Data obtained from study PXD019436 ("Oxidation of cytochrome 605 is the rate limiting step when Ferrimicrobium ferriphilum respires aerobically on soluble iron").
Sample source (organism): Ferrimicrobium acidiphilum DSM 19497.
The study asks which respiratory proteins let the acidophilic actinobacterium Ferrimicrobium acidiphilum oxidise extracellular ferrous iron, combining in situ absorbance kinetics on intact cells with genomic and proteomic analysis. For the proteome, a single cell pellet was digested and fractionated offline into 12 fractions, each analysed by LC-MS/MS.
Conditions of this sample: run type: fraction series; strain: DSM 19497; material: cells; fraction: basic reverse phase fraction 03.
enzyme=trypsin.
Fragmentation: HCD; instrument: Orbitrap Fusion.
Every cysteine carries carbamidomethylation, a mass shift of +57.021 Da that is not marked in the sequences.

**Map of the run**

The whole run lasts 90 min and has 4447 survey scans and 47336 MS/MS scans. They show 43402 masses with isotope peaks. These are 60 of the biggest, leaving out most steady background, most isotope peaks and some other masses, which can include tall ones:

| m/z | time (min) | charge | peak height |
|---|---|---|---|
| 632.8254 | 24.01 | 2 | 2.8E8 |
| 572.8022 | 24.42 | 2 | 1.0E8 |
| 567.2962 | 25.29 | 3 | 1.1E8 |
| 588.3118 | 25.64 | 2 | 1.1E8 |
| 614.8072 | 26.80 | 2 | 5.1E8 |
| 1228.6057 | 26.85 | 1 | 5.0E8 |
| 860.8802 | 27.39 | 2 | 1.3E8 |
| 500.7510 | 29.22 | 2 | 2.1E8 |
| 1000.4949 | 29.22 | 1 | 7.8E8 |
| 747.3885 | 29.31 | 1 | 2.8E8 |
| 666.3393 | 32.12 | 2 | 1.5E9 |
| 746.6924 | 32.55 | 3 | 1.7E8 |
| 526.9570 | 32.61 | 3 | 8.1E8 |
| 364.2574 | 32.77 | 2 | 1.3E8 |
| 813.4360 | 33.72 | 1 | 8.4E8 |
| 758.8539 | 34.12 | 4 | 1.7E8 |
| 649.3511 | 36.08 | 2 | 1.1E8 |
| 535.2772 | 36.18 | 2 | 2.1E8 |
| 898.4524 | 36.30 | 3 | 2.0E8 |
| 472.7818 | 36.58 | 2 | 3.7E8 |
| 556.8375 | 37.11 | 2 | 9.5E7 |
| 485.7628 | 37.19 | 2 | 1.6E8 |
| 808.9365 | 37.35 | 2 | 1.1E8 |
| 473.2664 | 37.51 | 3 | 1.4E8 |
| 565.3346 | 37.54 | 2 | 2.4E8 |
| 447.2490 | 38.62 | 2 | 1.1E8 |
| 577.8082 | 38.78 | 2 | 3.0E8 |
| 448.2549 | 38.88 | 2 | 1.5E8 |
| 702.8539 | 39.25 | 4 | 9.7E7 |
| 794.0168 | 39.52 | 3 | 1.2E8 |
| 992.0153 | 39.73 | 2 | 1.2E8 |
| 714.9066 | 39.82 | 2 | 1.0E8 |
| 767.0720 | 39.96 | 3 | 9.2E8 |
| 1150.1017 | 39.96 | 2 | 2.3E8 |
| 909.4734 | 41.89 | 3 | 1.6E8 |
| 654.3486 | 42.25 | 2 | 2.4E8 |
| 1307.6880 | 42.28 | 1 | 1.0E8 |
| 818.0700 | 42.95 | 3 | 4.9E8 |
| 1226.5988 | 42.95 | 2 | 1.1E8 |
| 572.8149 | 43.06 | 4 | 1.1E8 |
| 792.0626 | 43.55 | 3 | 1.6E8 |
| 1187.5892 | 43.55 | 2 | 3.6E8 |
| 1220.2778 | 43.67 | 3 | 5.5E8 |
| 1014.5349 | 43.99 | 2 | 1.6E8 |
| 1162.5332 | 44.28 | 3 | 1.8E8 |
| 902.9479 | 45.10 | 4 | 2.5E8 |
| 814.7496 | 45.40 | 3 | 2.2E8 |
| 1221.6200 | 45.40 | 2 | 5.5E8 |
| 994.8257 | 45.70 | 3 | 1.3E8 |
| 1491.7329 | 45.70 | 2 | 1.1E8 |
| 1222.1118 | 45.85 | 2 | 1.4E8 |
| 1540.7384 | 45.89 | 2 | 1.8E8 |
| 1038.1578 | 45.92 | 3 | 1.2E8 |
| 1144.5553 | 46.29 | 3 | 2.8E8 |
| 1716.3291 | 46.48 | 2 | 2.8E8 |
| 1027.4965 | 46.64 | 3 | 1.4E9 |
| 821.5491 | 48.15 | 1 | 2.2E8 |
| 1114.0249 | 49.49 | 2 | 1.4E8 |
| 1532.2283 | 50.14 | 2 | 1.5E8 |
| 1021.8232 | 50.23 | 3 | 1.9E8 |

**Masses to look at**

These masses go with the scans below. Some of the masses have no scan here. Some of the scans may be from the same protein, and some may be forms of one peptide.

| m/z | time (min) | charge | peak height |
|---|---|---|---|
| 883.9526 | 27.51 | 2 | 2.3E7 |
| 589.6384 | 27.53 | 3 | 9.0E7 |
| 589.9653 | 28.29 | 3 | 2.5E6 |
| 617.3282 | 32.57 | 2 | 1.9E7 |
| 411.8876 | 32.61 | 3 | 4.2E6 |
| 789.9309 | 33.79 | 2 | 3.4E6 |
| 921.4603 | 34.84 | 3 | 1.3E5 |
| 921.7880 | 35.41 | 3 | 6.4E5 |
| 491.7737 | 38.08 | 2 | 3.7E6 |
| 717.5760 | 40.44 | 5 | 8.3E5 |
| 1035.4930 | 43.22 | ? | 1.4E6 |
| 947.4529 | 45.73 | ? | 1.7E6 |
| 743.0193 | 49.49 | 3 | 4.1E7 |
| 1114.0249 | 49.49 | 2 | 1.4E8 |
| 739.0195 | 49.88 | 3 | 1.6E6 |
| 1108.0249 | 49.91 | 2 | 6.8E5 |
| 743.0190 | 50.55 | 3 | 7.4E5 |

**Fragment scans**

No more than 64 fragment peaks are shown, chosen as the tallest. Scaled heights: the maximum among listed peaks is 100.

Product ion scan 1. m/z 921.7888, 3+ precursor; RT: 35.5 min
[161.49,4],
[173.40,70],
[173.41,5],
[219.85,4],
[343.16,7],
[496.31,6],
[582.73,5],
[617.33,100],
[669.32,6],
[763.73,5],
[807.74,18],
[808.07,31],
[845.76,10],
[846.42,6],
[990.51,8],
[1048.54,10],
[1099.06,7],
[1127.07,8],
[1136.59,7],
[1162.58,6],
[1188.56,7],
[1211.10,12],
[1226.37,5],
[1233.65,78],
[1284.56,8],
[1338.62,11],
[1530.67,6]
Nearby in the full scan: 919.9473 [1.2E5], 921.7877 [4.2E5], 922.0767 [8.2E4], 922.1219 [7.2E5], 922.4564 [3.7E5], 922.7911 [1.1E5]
Peak identities:
617.33,y12^2
1233.65,y12
808.07,y24^3 isotope
807.74,y24^3
1211.10,y24^2
1127.07,y22^2
990.51,y19^2
1284.56,b13
1136.59,y11
343.16,b3
669.32,b7
1162.58,y23^2
Ranked matches:
1. VENPAGTN[Deamidated]GQSEVFVPPSGHVAGVWAR (prob. 85%)
Protein: Phage tail sheath protein (FEAC_28460, A0A0D8FR14)

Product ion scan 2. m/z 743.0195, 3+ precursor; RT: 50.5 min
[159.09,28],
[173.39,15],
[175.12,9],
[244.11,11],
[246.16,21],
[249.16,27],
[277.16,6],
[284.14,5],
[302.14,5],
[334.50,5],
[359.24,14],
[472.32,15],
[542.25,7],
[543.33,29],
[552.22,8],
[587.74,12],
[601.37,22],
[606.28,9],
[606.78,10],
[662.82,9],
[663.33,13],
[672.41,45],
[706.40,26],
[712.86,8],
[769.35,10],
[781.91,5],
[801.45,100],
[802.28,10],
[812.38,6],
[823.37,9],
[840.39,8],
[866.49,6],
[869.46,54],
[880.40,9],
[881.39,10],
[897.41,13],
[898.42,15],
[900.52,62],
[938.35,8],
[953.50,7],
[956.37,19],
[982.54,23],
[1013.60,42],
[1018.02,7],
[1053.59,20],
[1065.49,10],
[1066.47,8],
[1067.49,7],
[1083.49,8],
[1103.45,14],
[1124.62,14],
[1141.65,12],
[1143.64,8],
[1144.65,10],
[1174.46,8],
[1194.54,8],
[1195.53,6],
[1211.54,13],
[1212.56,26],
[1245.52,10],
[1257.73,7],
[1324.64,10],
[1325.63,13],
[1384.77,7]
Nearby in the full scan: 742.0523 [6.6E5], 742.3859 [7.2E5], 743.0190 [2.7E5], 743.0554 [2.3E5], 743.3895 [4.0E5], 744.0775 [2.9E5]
Peak identities:
869.46,y6
543.33,y4
159.09,immonium W
706.40,y5
982.54,y7
1053.59,y8
956.37,b9
1124.62,y9
1103.45,b10
1245.52,b12
938.35,b9-H2O
1174.46,b11
302.14,b3
Ranked matches:
1. SDVAM[Oxidation]YDSAFAALYYPWIK (prob. 90%)
Protein: Phage tail sheath protein (FEAC_28460, A0A0D8FR14)
Probably co-isolated: YIGSSNFAGWQLVEAELLAR (3+, m/z 742.05): y1 175.12, y2 246.16, b2 277.16, y3 359.24, y4 472.32, y5 601.37, y6 672.41, y7 801.45, b8 840.39, b9 897.41, y8 900.52, y9 1013.60, b10 1083.49, b12 1324.64, y12 1384.77

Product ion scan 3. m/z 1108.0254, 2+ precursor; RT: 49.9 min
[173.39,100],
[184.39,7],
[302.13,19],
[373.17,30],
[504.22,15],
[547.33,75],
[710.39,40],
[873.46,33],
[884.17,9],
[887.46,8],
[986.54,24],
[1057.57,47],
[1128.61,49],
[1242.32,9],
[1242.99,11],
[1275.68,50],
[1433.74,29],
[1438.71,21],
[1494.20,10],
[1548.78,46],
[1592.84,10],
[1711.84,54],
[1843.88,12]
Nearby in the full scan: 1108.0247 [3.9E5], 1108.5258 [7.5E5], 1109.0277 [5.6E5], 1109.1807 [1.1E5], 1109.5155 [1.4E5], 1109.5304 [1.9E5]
Peak identities:
547.33,y4
1711.84,y14
1275.68,y10
1128.61,y9
1057.57,y8
1548.78,y13
710.39,y5
873.46,y6
373.17,b4
1433.74,y12
986.54,y7
302.13,b3
504.22,b5
Ranked matches:
1. SDVAMYDSAFAALYYPW[Trp->Kynurenin]IK (prob. 85%)
Protein: Phage tail sheath protein (FEAC_28460, A0A0D8FR14)

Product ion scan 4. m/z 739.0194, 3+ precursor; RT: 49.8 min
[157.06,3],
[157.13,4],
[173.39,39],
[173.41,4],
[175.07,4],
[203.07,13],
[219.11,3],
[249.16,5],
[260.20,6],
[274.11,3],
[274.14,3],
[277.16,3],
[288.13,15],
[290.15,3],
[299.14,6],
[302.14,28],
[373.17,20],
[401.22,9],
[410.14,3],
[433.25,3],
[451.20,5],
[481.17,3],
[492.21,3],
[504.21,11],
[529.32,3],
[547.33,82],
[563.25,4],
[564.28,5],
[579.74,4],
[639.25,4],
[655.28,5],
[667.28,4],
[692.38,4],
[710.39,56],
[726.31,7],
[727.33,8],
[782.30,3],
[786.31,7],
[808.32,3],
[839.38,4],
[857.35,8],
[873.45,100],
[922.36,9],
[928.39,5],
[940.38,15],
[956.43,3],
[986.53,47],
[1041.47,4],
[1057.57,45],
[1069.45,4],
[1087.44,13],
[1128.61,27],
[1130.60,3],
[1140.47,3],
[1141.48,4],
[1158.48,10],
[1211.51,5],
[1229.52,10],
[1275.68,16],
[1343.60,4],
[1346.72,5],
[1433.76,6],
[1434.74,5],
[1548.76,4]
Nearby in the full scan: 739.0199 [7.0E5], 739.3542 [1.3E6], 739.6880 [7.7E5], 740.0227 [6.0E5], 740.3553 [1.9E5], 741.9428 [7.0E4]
Same neutral mass as scan 3, in a different charge state and at about the same time. The peaks in common include scan 3's y4, y5, y6, y7, y8, y9, y10 and y12.
Peak identities:
873.45,y6
547.33,y4
710.39,y5
986.53,y7
1057.57,y8
302.14,b3
1128.61,y9
373.17,b4
1275.68,y10
940.38,b9
288.13,internal PW[Trp->Kynurenin]
1087.44,b10
203.07,b2
504.21,b5
1158.48,b11
1229.52,b12
401.22,internal PW[Trp->Kynurenin]I
922.36,b9-H2O
260.20,y2
1433.76,y12
249.16,internal LY-CO
1211.51,b12-H2O
451.20,internal YPW[Trp->Kynurenin]
1346.72,y11
564.28,internal YPW[Trp->Kynurenin]I
667.28,b6
175.07,a2
1141.48,b11-H2O isotope
274.14,a3
1140.47,b11-H2O
433.25,y3-NH3
290.15,internal AFA
481.17,internal AMYD
529.32,y4-H2O
782.30,b7
219.11,internal AF
410.14,internal MYD
274.11,internal DSA
277.16,internal LY
Ranked matches:
1. SDVAMYDSAFAALYYPW[Trp->Kynurenin]IK (prob. 90%)
Protein: Phage tail sheath protein (FEAC_28460, A0A0D8FR14)

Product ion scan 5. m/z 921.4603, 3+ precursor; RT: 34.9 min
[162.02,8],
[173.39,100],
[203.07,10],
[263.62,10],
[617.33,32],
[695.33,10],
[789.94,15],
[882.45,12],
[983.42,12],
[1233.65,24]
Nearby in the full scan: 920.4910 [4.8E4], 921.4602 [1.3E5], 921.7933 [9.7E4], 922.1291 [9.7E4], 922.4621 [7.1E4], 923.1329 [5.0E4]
Peak identities:
617.33,y12^2
1233.65,y12
789.94,y15^2
Ranked matches:
1. VENPAGTNGQSEVFVPPSGHVAGVWAR (prob. 60%)
Protein: Phage tail sheath protein (FEAC_28460, A0A0D8FR14), if the peptide is right

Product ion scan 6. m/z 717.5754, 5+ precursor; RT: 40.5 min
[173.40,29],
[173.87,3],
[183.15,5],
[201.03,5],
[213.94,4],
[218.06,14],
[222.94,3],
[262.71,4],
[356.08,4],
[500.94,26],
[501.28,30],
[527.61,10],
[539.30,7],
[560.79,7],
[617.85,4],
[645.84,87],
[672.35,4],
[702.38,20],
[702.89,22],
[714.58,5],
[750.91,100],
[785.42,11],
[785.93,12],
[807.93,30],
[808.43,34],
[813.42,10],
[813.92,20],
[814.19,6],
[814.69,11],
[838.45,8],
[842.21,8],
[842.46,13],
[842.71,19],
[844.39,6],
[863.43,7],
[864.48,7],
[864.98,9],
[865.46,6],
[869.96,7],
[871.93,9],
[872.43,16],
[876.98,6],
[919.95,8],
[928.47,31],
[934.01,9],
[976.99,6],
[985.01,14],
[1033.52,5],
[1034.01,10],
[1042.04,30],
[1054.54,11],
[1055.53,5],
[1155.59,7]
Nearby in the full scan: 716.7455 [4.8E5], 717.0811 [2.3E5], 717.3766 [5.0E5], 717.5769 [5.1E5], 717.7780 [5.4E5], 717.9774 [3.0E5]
Peak identities:
750.91,y13^2
645.84,y11^2
808.43,y14^2 isotope
928.47,b16^2
501.28,y13^3 isotope
807.93,y14^2
1042.04,b18^2
500.94,y13^3
702.89,y12^2 isotope
702.38,y12^2
872.43,b15^2 isotope
985.01,b17^2
218.06,b2
1054.54,b9
1034.01,b18-NH3^2 isotope
871.93,b15^2
864.98,y15^2 isotope
919.95,b16-NH3^2
864.48,y15^2
560.79,y9^2
1155.59,b10
1033.52,b18-NH3^2
Ranked matches:
1. GCLDIERPITKN[Deamidated]EQSLLNPIGINCIRPFGTR with an M+1 precursor (prob. 90%)
Protein: Phage tail sheath protein (FEAC_28460, A0A0D8FR14)

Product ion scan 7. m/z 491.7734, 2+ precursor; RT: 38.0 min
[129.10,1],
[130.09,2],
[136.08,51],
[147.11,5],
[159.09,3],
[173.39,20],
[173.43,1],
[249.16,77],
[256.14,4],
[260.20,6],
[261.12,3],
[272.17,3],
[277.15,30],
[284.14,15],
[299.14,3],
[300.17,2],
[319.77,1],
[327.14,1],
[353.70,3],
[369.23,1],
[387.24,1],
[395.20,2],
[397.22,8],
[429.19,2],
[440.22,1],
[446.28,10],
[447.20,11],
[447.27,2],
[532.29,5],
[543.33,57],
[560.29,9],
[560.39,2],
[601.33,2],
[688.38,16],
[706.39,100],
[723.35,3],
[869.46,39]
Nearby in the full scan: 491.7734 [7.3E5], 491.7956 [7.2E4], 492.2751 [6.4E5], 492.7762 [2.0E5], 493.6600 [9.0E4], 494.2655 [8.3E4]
Relative to scan 2, this peptide measures about 1244.50 Da lighter. Shared peaks include that scan's y4, y5 and y6.
Peak identities:
706.39,y5
249.16,a2
543.33,y4
136.08,immonium Y
869.46,y6
277.15,b2
284.14,internal PW
447.20,internal YPW
446.28,y3
560.29,internal YPWI
397.22,internal PWI
260.20,y2
147.11,y1
256.14,internal PW-CO
353.70,y5^2
159.09,immonium W
261.12,internal YP
299.14,internal YY-CO
272.17,internal WI-CO
723.35,b5
130.09,y1-NH3
300.17,internal WI
129.10,y1-H2O
327.14,internal YY
440.22,b3
Ranked matches:
1. LYYPWIK (prob. 99%)
Protein: Phage tail sheath protein (FEAC_28460, A0A0D8FR14)

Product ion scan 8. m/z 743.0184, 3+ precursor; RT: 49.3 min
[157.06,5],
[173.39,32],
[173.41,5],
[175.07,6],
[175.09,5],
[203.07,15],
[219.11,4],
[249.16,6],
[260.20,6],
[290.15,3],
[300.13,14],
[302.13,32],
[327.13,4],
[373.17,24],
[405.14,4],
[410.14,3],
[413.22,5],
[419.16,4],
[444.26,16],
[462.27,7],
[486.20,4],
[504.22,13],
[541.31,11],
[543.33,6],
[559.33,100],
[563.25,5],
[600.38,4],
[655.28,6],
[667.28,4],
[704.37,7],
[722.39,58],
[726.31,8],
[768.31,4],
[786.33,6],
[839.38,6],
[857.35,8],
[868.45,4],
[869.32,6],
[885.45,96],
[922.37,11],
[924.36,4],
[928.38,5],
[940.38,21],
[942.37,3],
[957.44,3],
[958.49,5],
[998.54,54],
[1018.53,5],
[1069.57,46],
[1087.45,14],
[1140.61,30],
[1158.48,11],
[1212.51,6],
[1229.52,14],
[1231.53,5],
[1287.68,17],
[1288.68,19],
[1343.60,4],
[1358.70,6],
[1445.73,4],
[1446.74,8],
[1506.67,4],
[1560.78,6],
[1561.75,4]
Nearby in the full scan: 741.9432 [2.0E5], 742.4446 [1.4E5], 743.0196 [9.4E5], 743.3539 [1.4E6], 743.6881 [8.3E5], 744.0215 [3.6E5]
Against scan 4, the neutral mass is about 12.00 Da heavier. The peaks in common include scan 4's b4, b5, b6, b9, b10, b11, b12 and y2. Shifted by that mass: scan 4's y4 to 559.33, y5 to 722.39, y6 to 885.45, y7 to 998.54, y8 to 1069.57.
Peak identities:
559.33,y4
885.45,y6
722.39,y5
998.54,y7
1069.57,y8
302.13,b3
1140.61,y9
373.17,b4
940.38,b9
1288.68,y10 isotope
1287.68,y10
444.26,y3-H2O
203.07,b2
1229.52,b12
300.13,internal PW[Oxidation]
1087.45,b10
504.22,b5
1158.48,b11
922.37,b9-H2O
541.31,y4-H2O
462.27,y3
260.20,y2
175.07,a2
869.32,b8
1358.70,y11
1560.78,y13
413.22,internal PW[Oxidation]I
667.28,b6
327.13,internal YY
1445.73,y12
219.11,internal AF
486.20,b5-H2O
290.15,internal AFA
410.14,internal MYD
Ranked matches:
1. SDVAMYDSAFAALYYPW[Oxidation]IK (prob. 90%)
Protein: Phage tail sheath protein (FEAC_28460, A0A0D8FR14)

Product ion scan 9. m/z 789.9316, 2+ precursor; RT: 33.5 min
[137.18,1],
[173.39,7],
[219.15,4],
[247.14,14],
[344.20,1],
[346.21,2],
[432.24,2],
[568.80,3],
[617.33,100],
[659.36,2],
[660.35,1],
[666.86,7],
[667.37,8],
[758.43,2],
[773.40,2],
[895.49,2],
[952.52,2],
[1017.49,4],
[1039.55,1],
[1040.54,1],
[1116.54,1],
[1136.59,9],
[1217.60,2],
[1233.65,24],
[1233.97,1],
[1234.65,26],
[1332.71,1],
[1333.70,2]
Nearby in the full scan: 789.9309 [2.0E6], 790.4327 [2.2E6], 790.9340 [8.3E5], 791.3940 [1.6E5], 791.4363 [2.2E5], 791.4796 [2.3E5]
Compared with scan 1, this peptide measures about 1184.50 Da lighter. The peaks in common include scan 1's y11, y12 and y12^2.
Peak identities:
617.33,y12^2
1234.65,y12 isotope
1233.65,y12
247.14,b2
1136.59,y11
667.37,b13^2
666.86,y13^2
219.15,a2
568.80,y11^2
346.21,b3
659.36,y6
1333.70,b13
432.24,y3
758.43,y7
952.52,y9
895.49,y8
344.20,internal FVP
1332.71,y13
1039.55,y10
Ranked matches:
1. VFVPPSGHVAGVWAR (prob. 99%)
Protein: Phage tail sheath protein (FEAC_28460, A0A0D8FR14)

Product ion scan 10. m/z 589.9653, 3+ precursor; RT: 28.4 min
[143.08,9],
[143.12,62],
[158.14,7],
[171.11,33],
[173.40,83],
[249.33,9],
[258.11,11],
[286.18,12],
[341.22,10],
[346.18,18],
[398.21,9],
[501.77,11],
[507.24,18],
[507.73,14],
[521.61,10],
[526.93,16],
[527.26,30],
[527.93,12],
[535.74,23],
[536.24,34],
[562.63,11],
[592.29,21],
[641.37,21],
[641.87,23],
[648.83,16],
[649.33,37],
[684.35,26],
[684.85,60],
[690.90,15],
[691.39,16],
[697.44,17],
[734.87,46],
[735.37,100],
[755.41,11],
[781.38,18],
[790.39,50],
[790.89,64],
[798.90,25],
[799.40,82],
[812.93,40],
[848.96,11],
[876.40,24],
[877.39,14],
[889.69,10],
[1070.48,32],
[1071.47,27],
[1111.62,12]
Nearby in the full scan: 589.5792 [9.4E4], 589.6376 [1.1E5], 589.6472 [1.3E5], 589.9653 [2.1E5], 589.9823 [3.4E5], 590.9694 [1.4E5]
Peak identities:
735.37,y13^2
799.40,y14^2
790.89,y14-NH3^2
143.12,a2
684.85,y12^2
790.39,y14-H2O^2
649.33,y11^2
536.24,y9^2
171.11,b2
1071.47,y9
346.18,y3
697.44,b7
507.73,y8^2
877.39,y7
286.18,internal TAL
Ranked matches:
1. AVQTALIGHCELQ[Deamidated]GNR (prob. 25%)
2. AVQ[Deamidated]TALIGHCELQGNR (prob. 10%)
Protein: Phage tail sheath protein (FEAC_28460, A0A0D8FR14), if the peptide is right

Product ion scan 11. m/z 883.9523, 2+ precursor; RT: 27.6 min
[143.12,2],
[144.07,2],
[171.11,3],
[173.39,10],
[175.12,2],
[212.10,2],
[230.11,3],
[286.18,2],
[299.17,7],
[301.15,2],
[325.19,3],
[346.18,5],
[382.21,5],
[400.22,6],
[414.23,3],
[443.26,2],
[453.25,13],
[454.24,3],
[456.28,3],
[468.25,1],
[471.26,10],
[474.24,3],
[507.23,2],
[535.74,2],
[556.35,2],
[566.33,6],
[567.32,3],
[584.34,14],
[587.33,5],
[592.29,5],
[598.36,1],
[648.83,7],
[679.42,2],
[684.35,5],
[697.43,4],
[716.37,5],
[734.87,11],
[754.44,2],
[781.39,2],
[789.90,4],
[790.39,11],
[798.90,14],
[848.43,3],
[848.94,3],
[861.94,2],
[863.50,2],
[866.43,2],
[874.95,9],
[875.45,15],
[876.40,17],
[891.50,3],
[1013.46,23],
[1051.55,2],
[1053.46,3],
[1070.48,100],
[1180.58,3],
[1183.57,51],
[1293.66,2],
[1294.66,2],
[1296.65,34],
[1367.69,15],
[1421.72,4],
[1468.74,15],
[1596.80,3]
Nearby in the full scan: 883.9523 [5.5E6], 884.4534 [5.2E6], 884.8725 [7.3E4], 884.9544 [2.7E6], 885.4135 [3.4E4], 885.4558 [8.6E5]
Peak identities:
1070.48,y9
1183.57,y10
1296.65,y11
1013.46,y8
876.40,y7
1367.69,y12
875.45,precursor-NH3^2
1468.74,y13
584.34,b6
798.90,y14^2
453.25,b5-H2O
734.87,y13^2
790.39,y14-NH3^2
471.26,b5
874.95,precursor-H2O^2
299.17,b3
648.83,y11^2
400.22,b4
566.33,b6-H2O
587.33,y5
382.21,b4-H2O
684.35,y12^2
592.29,y10^2
346.18,y3
716.37,y6
789.90,y14-H2O^2
697.43,b7
1421.72,b13
1053.46,y9-NH3
474.24,y4
891.50,b9
230.11,internal QT
1180.58,b11
171.11,b2
848.43,y15^2
567.32,b6-NH3
1596.80,y14
414.23,internal QTAL
1051.55,b10
535.74,y9^2
443.26,a5
1294.66,b12 isotope
1293.66,b12
143.12,a2
301.15,internal QTA
212.10,internal QT-H2O
754.44,b8
175.12,y1
679.42,b7-H2O
556.35,a6
507.23,y8^2
286.18,internal TAL
Ranked matches:
1. AVQTALIGHCELQGNR (prob. 99%)
Protein: Phage tail sheath protein (FEAC_28460, A0A0D8FR14)

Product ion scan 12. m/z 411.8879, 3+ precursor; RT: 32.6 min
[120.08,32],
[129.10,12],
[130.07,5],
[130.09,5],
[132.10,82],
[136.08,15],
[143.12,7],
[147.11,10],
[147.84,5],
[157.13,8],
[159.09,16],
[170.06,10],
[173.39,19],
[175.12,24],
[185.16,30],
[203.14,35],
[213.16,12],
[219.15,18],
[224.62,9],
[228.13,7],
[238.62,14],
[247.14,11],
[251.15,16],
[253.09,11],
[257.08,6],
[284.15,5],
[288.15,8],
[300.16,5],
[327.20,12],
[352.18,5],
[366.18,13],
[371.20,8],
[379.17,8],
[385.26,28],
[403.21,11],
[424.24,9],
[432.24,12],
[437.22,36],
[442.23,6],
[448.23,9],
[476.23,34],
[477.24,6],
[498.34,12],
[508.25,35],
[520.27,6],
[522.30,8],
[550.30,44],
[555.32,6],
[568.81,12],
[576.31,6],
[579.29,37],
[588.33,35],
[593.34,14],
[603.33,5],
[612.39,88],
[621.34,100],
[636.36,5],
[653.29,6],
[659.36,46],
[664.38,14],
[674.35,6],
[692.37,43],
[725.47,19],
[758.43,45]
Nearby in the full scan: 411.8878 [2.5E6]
Relative to scan 9, this peptide measures about 345.21 Da lighter. Recurring here: that scan's y3, y6, y7 and y11^2.
Peak identities:
659.36,y6
758.43,y7
588.33,y5
476.23,b5
175.12,y1
159.09,immonium W
238.62,b5^2
432.24,y3
327.20,internal VAGV
568.81,y11^2
448.23,a5
371.20,y7-NH3^2
379.17,internal PSGH
288.15,b6^2
228.13,internal VAG
520.27,y10^2
352.18,b8^2
Ranked matches:
1. PPSGHVAGVWAR (prob. 99%)
Protein: Phage tail sheath protein (FEAC_28460, A0A0D8FR14)

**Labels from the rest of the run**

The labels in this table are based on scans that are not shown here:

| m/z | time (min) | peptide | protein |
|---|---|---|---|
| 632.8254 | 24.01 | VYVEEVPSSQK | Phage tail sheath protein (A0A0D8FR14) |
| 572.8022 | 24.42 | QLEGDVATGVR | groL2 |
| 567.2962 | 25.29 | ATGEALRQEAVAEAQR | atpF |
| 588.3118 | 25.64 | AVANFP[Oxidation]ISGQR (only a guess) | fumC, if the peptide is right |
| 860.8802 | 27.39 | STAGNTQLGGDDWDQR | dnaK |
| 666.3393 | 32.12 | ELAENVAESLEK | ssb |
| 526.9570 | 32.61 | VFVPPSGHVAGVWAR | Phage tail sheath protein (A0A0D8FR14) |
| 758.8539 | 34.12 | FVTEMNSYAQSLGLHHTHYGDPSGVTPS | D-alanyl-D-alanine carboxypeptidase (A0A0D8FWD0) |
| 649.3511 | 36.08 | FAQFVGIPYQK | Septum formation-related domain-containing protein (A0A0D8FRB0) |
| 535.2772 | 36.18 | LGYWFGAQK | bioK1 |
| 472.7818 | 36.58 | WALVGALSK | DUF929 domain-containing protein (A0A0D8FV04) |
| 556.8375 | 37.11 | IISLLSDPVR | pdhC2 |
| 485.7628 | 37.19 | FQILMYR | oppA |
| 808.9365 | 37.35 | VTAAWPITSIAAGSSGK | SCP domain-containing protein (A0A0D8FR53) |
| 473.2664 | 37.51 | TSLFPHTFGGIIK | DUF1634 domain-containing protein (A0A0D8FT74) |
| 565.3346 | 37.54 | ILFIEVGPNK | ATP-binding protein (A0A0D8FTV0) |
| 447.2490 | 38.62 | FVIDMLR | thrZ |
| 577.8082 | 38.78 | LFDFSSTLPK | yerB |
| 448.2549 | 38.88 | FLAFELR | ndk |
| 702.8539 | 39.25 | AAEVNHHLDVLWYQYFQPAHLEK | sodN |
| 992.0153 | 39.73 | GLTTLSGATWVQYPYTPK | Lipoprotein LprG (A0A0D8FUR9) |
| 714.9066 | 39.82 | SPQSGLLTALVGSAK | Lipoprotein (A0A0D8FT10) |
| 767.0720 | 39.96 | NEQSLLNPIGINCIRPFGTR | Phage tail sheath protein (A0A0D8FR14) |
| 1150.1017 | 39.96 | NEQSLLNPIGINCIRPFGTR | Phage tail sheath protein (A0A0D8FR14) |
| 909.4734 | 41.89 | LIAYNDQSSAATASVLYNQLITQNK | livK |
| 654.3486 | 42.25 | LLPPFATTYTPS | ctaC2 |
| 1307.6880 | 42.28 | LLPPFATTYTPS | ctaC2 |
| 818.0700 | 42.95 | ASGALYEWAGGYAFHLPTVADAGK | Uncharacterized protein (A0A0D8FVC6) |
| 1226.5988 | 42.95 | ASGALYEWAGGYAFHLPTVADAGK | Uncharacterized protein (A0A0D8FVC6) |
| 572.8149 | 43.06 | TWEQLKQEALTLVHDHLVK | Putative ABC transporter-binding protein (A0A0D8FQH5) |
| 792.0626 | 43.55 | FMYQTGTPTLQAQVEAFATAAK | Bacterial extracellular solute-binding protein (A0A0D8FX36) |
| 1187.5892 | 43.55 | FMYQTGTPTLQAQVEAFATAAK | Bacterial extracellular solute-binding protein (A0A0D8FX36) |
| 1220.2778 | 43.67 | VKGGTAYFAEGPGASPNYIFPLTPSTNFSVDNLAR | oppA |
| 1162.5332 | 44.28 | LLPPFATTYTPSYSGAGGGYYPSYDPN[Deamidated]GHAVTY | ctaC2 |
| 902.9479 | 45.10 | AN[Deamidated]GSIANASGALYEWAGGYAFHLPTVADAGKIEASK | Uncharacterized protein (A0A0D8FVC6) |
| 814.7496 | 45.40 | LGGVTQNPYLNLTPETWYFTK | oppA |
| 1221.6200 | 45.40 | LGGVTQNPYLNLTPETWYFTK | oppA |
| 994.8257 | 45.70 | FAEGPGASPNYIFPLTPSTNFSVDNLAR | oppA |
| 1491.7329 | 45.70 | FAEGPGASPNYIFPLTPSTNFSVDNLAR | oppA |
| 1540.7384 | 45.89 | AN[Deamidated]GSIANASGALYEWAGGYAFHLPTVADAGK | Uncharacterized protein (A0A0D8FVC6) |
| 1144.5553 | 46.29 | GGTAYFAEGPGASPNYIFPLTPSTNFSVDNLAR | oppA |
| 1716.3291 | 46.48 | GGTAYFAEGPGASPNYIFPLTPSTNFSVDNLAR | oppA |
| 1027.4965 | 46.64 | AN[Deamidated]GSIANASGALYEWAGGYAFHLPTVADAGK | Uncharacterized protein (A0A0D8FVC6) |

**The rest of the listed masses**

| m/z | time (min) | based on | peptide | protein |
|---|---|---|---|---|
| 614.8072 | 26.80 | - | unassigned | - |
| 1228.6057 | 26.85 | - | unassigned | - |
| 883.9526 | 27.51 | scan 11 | AVQTALIGHCELQGNR | Phage tail sheath protein (A0A0D8FR14) |
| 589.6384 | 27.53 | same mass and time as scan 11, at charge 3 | AVQTALIGHCELQGNR | Phage tail sheath protein (A0A0D8FR14) |
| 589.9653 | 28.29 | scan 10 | AVQTALIGHCELQ[Deamidated]GNR (only a guess) | Phage tail sheath protein (A0A0D8FR14), if the peptide is right |
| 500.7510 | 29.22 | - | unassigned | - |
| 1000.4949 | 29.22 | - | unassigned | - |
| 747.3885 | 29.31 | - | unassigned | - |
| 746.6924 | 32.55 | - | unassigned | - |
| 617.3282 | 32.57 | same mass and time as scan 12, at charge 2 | PPSGHVAGVWAR | Phage tail sheath protein (A0A0D8FR14) |
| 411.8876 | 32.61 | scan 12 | PPSGHVAGVWAR | Phage tail sheath protein (A0A0D8FR14) |
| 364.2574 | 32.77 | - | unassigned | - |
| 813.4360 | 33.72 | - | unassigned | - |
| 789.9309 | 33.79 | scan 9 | VFVPPSGHVAGVWAR | Phage tail sheath protein (A0A0D8FR14) |
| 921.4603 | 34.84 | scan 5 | VENPAGTNGQSEVFVPPSGHVAGVWAR (uncertain) | Phage tail sheath protein (A0A0D8FR14), if the peptide is right |
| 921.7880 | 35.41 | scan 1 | VENPAGTN[Deamidated]GQSEVFVPPSGHVAGVWAR | Phage tail sheath protein (A0A0D8FR14) |
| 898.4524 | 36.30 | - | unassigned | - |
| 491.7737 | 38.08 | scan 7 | LYYPWIK | Phage tail sheath protein (A0A0D8FR14) |
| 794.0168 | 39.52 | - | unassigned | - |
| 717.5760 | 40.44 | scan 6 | GCLDIERPITKN[Deamidated]EQSLLNPIGINCIRPFGTR with an M+1 precursor | Phage tail sheath protein (A0A0D8FR14) |
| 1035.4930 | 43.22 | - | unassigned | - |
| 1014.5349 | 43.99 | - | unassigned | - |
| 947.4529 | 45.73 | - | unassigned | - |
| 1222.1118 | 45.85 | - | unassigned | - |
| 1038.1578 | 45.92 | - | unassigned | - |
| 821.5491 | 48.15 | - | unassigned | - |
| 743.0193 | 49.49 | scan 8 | SDVAMYDSAFAALYYPW[Oxidation]IK | Phage tail sheath protein (A0A0D8FR14) |
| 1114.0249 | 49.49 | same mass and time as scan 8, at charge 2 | SDVAMYDSAFAALYYPW[Oxidation]IK | Phage tail sheath protein (A0A0D8FR14) |
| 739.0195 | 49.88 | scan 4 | SDVAMYDSAFAALYYPW[Trp->Kynurenin]IK | Phage tail sheath protein (A0A0D8FR14) |
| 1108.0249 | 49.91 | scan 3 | SDVAMYDSAFAALYYPW[Trp->Kynurenin]IK | Phage tail sheath protein (A0A0D8FR14) |
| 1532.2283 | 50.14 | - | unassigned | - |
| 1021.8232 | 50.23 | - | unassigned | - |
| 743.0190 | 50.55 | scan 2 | SDVAM[Oxidation]YDSAFAALYYPWIK | Phage tail sheath protein (A0A0D8FR14) |

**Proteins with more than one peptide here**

- Scans 1, 2, 3, 4, 6, 7, 8, 9, 11 and 12: 7 peptides of Phage tail sheath protein (FEAC_28460, A0A0D8FR14). These scans cover residues 269-284, 304-349 and 367-397 of its 521 residues. Scans 5 and 10 may belong here too.